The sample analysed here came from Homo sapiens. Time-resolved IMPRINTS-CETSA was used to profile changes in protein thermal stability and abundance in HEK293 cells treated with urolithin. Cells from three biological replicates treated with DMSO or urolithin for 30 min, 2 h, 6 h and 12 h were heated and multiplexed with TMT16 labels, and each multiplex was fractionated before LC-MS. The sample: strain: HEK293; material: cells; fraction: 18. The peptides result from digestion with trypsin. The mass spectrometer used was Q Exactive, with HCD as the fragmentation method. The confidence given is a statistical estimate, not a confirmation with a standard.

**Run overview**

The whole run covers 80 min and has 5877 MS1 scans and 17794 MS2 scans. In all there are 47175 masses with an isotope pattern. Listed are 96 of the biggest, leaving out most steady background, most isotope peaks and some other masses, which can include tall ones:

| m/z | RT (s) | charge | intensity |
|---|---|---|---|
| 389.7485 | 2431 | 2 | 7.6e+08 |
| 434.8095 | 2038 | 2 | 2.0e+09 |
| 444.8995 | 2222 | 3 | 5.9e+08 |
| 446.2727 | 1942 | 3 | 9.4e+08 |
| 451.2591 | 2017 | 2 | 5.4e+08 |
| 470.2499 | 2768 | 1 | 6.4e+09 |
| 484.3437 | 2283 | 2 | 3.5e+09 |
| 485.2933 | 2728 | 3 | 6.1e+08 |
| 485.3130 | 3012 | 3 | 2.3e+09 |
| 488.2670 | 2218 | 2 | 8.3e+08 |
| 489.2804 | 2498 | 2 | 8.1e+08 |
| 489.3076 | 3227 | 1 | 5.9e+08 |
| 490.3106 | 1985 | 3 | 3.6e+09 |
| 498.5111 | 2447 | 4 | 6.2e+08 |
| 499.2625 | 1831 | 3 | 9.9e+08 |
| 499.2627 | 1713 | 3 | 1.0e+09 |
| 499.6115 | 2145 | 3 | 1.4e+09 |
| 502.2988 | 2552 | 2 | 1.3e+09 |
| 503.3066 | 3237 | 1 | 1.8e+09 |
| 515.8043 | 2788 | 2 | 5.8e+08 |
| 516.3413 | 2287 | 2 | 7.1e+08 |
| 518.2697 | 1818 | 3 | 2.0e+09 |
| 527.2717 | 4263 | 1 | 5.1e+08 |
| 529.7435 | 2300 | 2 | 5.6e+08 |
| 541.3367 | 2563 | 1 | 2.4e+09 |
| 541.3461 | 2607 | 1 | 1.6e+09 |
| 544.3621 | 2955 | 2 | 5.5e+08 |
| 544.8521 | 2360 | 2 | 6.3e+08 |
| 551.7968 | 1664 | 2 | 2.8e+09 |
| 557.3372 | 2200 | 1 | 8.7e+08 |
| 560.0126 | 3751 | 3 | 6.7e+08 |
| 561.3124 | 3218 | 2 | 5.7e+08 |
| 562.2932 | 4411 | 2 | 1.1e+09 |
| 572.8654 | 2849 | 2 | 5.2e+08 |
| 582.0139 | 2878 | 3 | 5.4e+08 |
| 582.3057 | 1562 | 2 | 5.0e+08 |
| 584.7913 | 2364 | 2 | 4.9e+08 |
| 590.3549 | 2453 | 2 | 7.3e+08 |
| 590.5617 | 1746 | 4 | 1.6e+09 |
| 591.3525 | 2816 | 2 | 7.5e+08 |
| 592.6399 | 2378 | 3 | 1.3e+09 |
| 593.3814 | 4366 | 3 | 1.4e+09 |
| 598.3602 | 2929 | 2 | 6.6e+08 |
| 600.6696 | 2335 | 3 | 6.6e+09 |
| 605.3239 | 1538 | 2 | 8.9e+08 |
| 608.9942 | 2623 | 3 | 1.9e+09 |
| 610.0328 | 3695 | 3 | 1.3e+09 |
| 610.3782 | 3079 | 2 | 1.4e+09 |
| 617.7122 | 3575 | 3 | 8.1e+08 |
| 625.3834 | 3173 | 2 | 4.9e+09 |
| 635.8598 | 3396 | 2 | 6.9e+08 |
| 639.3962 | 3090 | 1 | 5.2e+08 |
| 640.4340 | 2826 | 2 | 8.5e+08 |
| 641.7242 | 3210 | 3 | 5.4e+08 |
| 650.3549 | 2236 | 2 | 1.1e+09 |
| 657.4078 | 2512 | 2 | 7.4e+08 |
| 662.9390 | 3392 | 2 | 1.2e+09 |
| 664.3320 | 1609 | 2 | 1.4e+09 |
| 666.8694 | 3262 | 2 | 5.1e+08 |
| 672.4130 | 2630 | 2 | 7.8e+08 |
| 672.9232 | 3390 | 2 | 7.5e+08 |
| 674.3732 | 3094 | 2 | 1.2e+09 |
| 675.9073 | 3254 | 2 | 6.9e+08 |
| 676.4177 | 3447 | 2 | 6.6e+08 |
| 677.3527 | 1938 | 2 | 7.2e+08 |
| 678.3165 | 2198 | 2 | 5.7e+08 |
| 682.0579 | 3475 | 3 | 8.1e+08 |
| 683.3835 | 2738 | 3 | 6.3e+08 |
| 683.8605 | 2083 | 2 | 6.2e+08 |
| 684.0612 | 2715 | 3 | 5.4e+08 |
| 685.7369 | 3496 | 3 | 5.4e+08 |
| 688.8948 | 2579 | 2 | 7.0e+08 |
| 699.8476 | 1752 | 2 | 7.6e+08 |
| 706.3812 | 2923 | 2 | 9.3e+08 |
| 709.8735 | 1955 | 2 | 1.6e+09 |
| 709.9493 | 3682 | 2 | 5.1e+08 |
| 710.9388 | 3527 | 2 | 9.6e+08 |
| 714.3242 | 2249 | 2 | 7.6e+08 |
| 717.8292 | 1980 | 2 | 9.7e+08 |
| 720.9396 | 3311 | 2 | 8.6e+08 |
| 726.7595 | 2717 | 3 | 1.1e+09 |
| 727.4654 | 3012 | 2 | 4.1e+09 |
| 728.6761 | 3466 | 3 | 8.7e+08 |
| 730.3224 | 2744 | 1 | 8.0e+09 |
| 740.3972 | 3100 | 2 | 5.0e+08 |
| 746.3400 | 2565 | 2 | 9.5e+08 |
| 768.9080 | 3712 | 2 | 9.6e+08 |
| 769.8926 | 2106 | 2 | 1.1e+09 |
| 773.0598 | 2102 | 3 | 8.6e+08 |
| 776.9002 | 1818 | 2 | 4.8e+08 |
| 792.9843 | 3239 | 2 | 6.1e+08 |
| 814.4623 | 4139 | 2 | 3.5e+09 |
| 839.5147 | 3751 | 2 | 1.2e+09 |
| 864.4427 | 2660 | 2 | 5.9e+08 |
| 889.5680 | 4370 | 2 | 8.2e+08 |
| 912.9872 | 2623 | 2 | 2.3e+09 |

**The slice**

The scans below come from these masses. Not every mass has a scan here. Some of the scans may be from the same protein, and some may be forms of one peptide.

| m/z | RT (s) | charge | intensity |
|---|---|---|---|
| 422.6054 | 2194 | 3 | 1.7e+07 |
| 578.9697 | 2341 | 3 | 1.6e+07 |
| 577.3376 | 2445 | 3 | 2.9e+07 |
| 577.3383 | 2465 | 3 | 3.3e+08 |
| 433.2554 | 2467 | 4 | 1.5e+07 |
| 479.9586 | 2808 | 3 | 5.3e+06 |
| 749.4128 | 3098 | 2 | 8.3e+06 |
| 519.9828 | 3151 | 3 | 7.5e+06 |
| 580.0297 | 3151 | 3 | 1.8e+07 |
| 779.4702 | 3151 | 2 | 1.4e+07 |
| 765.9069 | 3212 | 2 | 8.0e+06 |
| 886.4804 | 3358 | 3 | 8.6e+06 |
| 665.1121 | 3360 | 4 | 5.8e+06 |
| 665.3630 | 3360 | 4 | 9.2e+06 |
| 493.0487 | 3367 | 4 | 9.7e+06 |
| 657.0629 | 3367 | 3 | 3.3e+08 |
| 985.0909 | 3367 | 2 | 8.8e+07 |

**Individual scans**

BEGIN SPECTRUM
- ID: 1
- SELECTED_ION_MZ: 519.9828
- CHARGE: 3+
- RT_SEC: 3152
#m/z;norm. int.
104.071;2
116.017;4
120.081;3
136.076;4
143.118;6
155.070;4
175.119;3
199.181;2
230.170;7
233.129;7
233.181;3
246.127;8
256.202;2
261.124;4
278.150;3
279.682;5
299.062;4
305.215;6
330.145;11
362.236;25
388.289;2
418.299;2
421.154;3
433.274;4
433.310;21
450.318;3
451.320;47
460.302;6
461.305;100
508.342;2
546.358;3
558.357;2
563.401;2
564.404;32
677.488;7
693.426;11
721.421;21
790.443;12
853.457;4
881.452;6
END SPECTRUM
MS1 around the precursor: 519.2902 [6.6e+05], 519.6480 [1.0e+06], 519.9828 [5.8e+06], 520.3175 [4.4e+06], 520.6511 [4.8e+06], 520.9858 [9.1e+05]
Best hit: [+304.2071]-GVPYC[+57.0215]IIK[+304.2071]
Estimated confidence: 99%
Assignments: {"136.08": "Y immonium", "233.13": "PY-CO internal", "261.12": "PY internal", "305.22": "whole tag", "362.24": "b1", "421.15": "PYC[+57.0215] internal", "433.31": "a2", "451.32": "y1", "461.31": "b2", "558.36": "b3", "564.40": "y2", "677.49": "y3", "693.43": "a4", "721.42": "b4", "853.46": "a5", "881.45": "b5"}

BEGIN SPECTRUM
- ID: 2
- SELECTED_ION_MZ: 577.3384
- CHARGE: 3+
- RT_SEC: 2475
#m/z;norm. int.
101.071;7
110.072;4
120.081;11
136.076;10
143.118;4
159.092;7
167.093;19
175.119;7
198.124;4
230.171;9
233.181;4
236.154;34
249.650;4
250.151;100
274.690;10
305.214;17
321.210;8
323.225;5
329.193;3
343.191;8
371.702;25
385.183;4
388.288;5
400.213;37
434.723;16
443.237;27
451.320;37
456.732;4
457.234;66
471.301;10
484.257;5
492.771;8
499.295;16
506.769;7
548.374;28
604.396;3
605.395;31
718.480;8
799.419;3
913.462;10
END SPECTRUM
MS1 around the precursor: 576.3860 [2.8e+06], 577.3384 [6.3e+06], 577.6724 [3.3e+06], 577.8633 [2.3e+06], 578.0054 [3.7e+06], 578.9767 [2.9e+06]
Best hit: [+304.2071]-H[+57.0215]WGGNVLGPK[+304.2071]
Estimated confidence: 90%
Assignments: {"110.07": "H immonium", "159.09": "W immonium", "250.15": "b1++", "274.69": "y2++", "305.21": "whole tag", "343.19": "b2++", "371.70": "b3++", "400.21": "b4++", "451.32": "y1", "457.23": "b5++", "471.30": "a1", "499.30": "b1", "506.77": "b6++", "548.37": "y2", "605.40": "y3", "718.48": "y4", "799.42": "b4", "913.46": "b5"}

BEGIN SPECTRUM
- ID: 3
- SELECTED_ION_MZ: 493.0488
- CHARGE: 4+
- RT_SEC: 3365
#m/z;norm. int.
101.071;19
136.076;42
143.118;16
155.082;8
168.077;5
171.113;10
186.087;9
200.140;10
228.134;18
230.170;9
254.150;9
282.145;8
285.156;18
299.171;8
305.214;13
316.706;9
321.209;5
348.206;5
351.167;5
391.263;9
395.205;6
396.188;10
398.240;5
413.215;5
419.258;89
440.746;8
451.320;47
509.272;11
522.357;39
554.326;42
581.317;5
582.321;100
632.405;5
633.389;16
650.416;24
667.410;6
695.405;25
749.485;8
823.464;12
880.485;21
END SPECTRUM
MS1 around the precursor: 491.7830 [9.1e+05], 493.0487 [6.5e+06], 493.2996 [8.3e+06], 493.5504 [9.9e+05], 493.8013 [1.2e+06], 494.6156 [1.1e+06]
Best hit: [+304.2071]-NYIQGINLVQAK[+304.2071]
Estimated confidence: 99%
Assignments: {"101.07": "Q immonium", "136.08": "Y immonium", "143.12": "GI-CO internal", "171.11": "GI internal", "186.09": "QG internal", "200.14": "IN-CO internal", "228.13": "IN internal", "285.16": "GIN internal", "299.17": "IQG internal", "305.21": "whole tag", "391.26": "a1", "398.24": "GINL internal", "413.22": "QGIN internal", "419.26": "b1", "451.32": "y1", "522.36": "y2", "554.33": "a2", "582.32": "b2", "632.41": "y3-H2O", "633.39": "y3-NH3", "650.42": "y3", "667.41": "a3", "695.41": "b3", "749.49": "y4", "823.46": "b4", "880.49": "b5"}

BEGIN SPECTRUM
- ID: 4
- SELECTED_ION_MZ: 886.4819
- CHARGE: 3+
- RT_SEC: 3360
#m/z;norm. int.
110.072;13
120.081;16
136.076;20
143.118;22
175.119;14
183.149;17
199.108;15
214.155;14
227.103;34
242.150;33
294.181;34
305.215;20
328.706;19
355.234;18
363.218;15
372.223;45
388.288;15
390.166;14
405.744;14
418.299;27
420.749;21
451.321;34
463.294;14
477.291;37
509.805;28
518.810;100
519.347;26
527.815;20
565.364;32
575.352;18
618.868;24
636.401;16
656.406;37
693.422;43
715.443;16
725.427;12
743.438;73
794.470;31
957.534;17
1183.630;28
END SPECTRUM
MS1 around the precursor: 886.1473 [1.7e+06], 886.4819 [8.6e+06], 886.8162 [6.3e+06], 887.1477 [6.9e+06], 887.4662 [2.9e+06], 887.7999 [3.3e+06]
Best hit: [+304.2071]-ITHSPLTIC[+57.0215]FPEYTGANK[+304.2071]
Estimated confidence: 99%
Assignments: {"110.07": "H immonium", "120.08": "F immonium", "136.08": "Y immonium", "199.11": "PE-CO internal", "227.10": "PE internal", "305.22": "whole tag", "328.71": "b3++", "363.22": "b4-H2O++", "372.22": "b4++", "390.17": "PEY internal", "418.30": "b1", "420.75": "b5++", "451.32": "y1", "477.29": "b6++", "518.81": "b7-H2O++", "519.35": "b2", "527.82": "b7++", "565.36": "y2", "575.35": "b8-H2O++", "636.40": "y3", "656.41": "b3", "693.42": "y4", "715.44": "a4", "725.43": "b4-H2O", "743.44": "b4", "794.47": "y5", "957.53": "y6", "1183.63": "y8"}

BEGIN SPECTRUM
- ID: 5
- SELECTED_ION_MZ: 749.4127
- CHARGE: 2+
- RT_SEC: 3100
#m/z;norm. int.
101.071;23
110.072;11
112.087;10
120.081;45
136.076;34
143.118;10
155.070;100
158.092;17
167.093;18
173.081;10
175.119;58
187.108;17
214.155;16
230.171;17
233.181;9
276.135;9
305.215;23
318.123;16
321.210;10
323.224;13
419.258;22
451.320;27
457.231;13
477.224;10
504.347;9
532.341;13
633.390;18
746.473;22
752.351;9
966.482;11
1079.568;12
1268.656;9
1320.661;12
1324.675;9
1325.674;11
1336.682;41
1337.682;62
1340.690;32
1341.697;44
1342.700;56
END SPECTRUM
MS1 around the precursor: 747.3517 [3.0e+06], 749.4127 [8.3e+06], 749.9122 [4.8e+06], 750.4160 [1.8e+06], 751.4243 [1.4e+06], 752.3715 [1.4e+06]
Best hit: [+304.2071]-NLTLFQAAC[+57.0215]R
Estimated confidence: 99%
Assignments: {"101.07": "Q immonium", "112.09": "R-NH3 immonium", "120.08": "F immonium", "158.09": "y1-NH3", "175.12": "y1", "305.22": "whole tag", "318.12": "y2-NH3", "419.26": "b1", "477.22": "y4", "504.35": "a2", "532.34": "b2", "633.39": "b3", "746.47": "b4", "752.35": "y6", "966.48": "y8", "1079.57": "y9"}

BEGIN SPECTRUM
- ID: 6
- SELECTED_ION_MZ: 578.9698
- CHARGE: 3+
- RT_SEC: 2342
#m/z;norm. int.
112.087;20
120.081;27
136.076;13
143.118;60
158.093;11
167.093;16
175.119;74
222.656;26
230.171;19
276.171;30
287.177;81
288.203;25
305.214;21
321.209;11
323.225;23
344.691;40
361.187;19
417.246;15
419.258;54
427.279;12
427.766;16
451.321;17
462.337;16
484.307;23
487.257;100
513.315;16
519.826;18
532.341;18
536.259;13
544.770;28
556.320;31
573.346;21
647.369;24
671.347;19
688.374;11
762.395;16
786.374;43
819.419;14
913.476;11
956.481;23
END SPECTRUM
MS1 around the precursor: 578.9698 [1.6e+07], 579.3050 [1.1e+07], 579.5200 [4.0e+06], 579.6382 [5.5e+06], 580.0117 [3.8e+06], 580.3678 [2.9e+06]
Best hit: [+304.2071]-NLDDGIDDERLR
Estimated confidence: 99%
Assignments: {"112.09": "R-NH3 immonium", "158.09": "y1-NH3", "175.12": "y1", "222.66": "y3++", "287.18": "y4++", "288.20": "y2", "305.21": "whole tag", "344.69": "y5++", "419.26": "b1", "427.28": "y3-NH3", "487.26": "y8++", "532.34": "b2", "536.26": "y9-NH3++", "544.77": "y9++", "556.32": "y4-NH3", "573.35": "y4", "647.37": "b3", "671.35": "y5-NH3", "688.37": "y5", "762.40": "b4", "786.37": "y6-NH3", "819.42": "b5", "956.48": "y8-NH3"}

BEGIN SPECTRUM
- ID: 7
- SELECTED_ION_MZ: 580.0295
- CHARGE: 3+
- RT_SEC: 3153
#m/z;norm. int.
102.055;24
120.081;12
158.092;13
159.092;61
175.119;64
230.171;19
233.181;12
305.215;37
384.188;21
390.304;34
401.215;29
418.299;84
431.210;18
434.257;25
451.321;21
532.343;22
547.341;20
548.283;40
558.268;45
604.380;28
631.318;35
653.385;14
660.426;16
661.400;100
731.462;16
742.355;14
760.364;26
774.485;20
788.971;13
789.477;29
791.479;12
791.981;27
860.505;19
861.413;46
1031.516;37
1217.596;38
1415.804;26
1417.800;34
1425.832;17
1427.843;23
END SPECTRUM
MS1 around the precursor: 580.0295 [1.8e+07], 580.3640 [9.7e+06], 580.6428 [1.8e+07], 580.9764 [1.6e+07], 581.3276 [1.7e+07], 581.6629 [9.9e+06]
Best hit: [+304.2071]-EILAELTGRK[+304.2071]
Estimated confidence: 90%
Assignments: {"102.06": "E immonium", "305.22": "whole tag", "434.26": "b1", "451.32": "y1", "547.34": "b2", "660.43": "b3", "731.46": "b4", "860.51": "b5"}

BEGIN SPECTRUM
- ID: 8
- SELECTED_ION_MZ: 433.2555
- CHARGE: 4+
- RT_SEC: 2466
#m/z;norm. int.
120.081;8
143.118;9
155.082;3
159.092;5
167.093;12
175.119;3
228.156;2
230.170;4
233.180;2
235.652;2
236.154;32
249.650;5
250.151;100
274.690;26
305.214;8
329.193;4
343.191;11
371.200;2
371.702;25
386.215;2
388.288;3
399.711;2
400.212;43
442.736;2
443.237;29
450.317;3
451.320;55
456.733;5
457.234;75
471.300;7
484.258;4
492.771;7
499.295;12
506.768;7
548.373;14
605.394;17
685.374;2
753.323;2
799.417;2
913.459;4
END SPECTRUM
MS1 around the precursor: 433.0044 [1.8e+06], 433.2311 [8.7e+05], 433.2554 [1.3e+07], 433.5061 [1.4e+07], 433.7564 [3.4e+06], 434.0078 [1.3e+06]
Same neutral mass as scan 2, in a different charge state and at about the same time. Recurring here: that scan's b4++, b5, b5++, b6++, y1, y2, y2++ and y3.
Best hit: [+304.2071]-H[+57.0215]WGGNVLGPK[+304.2071]
Estimated confidence: 90%
Assignments: {"155.08": "GP internal", "159.09": "W immonium", "250.15": "b1++", "274.69": "y2++", "305.21": "whole tag", "343.19": "b2++", "371.70": "b3++", "400.21": "b4++", "451.32": "y1", "457.23": "b5++", "471.30": "a1", "499.30": "b1", "506.77": "b6++", "548.37": "y2", "605.39": "y3", "685.37": "b2", "799.42": "b4", "913.46": "b5"}

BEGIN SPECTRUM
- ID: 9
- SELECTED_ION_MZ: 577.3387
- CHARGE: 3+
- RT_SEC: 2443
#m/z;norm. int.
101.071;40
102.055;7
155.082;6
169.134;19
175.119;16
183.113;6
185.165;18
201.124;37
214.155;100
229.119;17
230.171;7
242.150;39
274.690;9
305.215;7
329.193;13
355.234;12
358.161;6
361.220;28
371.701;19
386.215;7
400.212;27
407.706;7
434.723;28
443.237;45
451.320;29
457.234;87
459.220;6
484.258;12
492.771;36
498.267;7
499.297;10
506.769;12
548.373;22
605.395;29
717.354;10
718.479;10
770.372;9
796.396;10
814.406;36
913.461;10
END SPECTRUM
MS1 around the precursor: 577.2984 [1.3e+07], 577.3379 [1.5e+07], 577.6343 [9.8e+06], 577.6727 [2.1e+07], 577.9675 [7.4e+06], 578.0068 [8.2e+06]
The same precursor as scan 2. Recurring here: that scan's b5, b5++, b6++, y1, y2, y2++, y3 and y4.
Best hit: [+304.2071]-H[+57.0215]WGGNVLGPK[+304.2071]
Estimated confidence: 90%
Assignments: {"274.69": "y2++", "305.22": "whole tag", "371.70": "b3++", "400.21": "b4++", "451.32": "y1", "457.23": "b5++", "499.30": "b1", "506.77": "b6++", "548.37": "y2", "605.40": "y3", "718.48": "y4", "913.46": "b5"}

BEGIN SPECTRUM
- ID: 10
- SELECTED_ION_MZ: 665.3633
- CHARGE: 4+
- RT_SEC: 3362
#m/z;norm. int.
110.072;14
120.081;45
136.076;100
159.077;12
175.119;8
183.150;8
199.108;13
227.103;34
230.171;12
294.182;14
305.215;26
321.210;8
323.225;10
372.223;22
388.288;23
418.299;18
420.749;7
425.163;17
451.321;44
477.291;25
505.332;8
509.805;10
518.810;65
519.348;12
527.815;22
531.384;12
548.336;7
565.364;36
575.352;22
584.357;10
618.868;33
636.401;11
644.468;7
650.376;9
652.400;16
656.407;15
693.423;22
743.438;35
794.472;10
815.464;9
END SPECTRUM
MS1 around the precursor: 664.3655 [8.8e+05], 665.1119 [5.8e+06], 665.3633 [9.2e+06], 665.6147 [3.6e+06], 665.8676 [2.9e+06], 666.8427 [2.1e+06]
Best hit: [+304.2071]-ITHSPLTIC[+57.0215]FPEYTGANK[+304.2071] selected as M+1
Estimated confidence: 99%
Assignments: {"110.07": "H immonium", "120.08": "F immonium", "136.08": "Y immonium", "159.08": "TG internal", "199.11": "PE-CO internal", "227.10": "PE internal", "305.22": "whole tag", "372.22": "b4++", "418.30": "b1", "420.75": "b5++", "451.32": "y1", "477.29": "b6++", "518.81": "b7-H2O++", "519.35": "b2", "527.82": "b7++", "548.34": "y2-NH3", "565.36": "y2", "575.35": "b8-H2O++", "584.36": "b8++", "636.40": "y3", "656.41": "b3", "693.42": "y4", "743.44": "b4", "794.47": "y5"}

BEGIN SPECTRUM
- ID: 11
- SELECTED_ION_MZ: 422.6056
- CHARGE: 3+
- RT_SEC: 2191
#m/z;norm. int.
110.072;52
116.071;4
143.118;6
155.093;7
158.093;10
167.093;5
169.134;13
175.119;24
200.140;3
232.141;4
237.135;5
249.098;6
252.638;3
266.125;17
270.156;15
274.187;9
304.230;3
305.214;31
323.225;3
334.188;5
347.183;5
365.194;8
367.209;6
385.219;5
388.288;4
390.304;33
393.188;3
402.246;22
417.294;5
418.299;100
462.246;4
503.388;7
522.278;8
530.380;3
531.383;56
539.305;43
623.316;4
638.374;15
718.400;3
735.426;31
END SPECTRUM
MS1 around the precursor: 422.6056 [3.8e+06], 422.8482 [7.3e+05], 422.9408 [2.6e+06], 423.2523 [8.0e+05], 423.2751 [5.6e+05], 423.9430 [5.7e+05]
Best hit: [+304.2071]-LIPVHQVR
Estimated confidence: 99%
Assignments: {"110.07": "H immonium", "158.09": "y1-NH3", "175.12": "y1", "237.14": "VH internal", "266.13": "HQ internal", "270.16": "y4++", "274.19": "y2", "305.21": "whole tag", "334.19": "PVH internal", "365.19": "VHQ internal", "385.22": "y3-NH3", "390.30": "a1", "402.25": "y3", "418.30": "b1", "462.25": "PVHQ internal", "503.39": "a2", "522.28": "y4-NH3", "531.38": "b2", "539.31": "y4", "638.37": "y5", "718.40": "y6-NH3", "735.43": "y6"}

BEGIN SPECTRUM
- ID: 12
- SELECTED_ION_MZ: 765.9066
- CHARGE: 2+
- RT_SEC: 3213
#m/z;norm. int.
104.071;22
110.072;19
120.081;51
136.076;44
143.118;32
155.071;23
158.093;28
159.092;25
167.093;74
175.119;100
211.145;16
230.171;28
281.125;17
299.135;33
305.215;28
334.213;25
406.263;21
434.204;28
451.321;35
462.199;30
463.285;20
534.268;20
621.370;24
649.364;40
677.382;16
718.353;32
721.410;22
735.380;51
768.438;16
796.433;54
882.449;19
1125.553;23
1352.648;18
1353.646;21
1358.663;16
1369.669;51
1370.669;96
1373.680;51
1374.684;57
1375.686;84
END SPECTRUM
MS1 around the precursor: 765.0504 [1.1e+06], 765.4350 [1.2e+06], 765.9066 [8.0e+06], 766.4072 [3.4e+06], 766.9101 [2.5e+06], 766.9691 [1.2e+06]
Best hit: [+304.2071]-TGWFPSNYVR
Estimated confidence: 99%
Assignments: {"120.08": "F immonium", "136.08": "Y immonium", "158.09": "y1-NH3", "159.09": "W immonium", "175.12": "y1", "281.13": "PSN-H2O internal", "299.14": "PSN internal", "305.22": "whole tag", "406.26": "b1", "462.20": "PSNY internal", "463.29": "b2", "534.27": "y4-NH3", "621.37": "a3", "649.36": "b3", "718.35": "y6-NH3", "735.38": "y6", "768.44": "a4", "796.43": "b4", "882.45": "y7", "1125.55": "y9"}

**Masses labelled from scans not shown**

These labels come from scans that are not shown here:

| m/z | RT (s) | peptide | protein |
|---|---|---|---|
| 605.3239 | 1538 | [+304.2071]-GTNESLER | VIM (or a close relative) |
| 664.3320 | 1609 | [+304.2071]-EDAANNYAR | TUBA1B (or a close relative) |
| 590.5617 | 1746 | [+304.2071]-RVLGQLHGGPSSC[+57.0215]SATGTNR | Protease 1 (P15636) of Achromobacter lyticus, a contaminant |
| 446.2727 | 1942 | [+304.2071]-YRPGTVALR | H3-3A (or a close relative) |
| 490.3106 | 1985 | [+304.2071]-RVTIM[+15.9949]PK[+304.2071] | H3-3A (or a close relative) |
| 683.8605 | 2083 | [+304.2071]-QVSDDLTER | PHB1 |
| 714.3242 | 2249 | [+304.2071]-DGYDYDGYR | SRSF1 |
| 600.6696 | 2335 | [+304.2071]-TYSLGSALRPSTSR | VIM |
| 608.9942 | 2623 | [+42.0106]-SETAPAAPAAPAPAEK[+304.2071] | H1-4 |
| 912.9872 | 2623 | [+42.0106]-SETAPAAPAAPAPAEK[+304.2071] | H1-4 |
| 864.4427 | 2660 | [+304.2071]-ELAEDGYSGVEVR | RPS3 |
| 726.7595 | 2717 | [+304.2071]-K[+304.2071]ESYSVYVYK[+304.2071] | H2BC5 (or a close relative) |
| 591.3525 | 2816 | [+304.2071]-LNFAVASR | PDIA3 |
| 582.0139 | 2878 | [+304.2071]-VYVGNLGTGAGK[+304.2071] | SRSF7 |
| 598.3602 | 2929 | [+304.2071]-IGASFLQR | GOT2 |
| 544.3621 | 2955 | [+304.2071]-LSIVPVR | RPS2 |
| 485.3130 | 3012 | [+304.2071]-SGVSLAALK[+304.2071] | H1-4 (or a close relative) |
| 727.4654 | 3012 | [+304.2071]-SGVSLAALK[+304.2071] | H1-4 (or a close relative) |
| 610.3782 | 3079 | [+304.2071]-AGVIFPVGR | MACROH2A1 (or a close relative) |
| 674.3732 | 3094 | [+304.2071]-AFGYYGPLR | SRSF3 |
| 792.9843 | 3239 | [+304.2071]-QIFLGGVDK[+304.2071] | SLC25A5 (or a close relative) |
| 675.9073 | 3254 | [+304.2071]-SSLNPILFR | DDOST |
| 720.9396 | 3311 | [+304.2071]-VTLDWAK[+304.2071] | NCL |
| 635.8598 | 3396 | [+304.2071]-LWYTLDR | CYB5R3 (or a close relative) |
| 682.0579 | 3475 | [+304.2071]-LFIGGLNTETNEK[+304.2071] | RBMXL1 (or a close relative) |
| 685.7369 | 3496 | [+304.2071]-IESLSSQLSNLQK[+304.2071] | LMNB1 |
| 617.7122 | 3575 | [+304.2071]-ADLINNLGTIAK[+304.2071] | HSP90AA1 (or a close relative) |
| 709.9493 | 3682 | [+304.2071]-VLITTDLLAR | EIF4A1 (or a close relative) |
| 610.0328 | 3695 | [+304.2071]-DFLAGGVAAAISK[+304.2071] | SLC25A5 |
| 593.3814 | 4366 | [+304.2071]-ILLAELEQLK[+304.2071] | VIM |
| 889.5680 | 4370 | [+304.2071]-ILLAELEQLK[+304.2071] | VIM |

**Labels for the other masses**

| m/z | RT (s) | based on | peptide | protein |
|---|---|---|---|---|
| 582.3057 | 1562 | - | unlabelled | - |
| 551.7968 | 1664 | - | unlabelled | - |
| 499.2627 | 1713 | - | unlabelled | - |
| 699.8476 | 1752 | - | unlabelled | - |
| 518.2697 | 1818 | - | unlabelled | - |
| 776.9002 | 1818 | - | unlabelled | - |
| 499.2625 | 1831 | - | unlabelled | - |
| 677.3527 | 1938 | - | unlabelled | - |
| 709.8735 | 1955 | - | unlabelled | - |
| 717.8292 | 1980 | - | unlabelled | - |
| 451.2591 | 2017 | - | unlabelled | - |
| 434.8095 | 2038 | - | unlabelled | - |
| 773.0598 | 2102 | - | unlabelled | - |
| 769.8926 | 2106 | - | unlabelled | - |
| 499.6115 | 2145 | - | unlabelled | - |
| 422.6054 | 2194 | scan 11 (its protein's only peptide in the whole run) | [+304.2071]-LIPVHQVR | UTP18 (rests on one peptide) |
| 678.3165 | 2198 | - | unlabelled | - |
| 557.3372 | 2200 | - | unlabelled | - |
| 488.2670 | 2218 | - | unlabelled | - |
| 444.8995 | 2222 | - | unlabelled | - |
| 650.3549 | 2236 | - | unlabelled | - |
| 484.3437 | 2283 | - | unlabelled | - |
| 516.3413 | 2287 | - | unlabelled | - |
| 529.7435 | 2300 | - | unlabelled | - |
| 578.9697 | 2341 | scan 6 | [+304.2071]-NLDDGIDDERLR | PABPC1 (or a close relative) |
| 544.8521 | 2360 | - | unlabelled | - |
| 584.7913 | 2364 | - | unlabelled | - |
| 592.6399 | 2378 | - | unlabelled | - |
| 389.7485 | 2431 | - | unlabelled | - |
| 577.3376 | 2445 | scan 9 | [+304.2071]-H[+57.0215]WGGNVLGPK[+304.2071] | RPL7A |
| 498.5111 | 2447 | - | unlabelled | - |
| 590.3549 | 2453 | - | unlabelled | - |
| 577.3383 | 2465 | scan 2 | [+304.2071]-H[+57.0215]WGGNVLGPK[+304.2071] | RPL7A |
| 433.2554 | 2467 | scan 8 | [+304.2071]-H[+57.0215]WGGNVLGPK[+304.2071] | RPL7A |
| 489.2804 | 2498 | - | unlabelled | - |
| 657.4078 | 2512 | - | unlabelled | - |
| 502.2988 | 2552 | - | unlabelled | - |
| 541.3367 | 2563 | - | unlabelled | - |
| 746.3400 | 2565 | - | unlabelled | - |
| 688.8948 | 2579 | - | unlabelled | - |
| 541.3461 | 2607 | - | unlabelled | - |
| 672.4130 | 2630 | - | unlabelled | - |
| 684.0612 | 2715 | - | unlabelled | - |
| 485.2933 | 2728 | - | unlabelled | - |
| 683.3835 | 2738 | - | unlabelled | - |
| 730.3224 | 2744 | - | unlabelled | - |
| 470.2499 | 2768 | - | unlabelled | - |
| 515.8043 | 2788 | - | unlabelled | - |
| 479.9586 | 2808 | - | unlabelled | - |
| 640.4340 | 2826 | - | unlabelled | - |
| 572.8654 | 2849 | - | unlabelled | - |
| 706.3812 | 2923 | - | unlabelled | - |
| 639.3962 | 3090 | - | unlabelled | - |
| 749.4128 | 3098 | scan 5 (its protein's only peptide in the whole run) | [+304.2071]-NLTLFQAAC[+57.0215]R | MYO18A (rests on one peptide) |
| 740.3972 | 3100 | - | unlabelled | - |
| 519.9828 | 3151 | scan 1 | [+304.2071]-GVPYC[+57.0215]IIK[+304.2071] | RPL7A |
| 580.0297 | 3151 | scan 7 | [+304.2071]-EILAELTGRK[+304.2071] | PDHA1 |
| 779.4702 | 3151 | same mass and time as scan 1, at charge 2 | [+304.2071]-GVPYC[+57.0215]IIK[+304.2071] | RPL7A |
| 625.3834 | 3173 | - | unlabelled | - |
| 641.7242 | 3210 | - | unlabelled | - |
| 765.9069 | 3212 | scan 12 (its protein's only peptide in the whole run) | [+304.2071]-TGWFPSNYVR | ARHGEF7 (or a close relative) (rests on one peptide) |
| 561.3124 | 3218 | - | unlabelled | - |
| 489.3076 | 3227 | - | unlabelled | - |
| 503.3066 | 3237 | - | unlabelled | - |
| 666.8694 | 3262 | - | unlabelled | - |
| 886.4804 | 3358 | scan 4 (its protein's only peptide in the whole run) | [+304.2071]-ITHSPLTIC[+57.0215]FPEYTGANK[+304.2071] | GNAI2 (rests on one peptide) |
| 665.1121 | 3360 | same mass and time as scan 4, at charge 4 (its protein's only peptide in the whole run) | [+304.2071]-ITHSPLTIC[+57.0215]FPEYTGANK[+304.2071] | GNAI2 (rests on one peptide) |
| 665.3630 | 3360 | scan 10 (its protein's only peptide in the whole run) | [+304.2071]-ITHSPLTIC[+57.0215]FPEYTGANK[+304.2071] selected as M+1 | GNAI2 (rests on one peptide) |
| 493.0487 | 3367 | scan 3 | [+304.2071]-NYIQGINLVQAK[+304.2071] | MRPL12 |
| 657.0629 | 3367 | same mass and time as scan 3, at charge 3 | [+304.2071]-NYIQGINLVQAK[+304.2071] | MRPL12 |
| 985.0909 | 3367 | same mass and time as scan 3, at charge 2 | [+304.2071]-NYIQGINLVQAK[+304.2071] | MRPL12 |
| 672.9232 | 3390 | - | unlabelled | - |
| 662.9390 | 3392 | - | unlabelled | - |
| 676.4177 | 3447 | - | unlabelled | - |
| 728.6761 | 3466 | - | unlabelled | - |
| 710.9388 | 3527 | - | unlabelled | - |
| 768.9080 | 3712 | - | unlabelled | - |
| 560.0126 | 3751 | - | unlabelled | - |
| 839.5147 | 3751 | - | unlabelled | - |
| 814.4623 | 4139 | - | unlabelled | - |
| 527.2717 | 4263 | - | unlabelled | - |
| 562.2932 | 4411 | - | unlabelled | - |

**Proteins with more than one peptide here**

- Scans 1, 2, 8 and 9: 2 peptides of Large ribosomal subunit protein eL8 (RPL7A, P62424). These scans cover residues 178-185 and 236-245 of its 266 residues.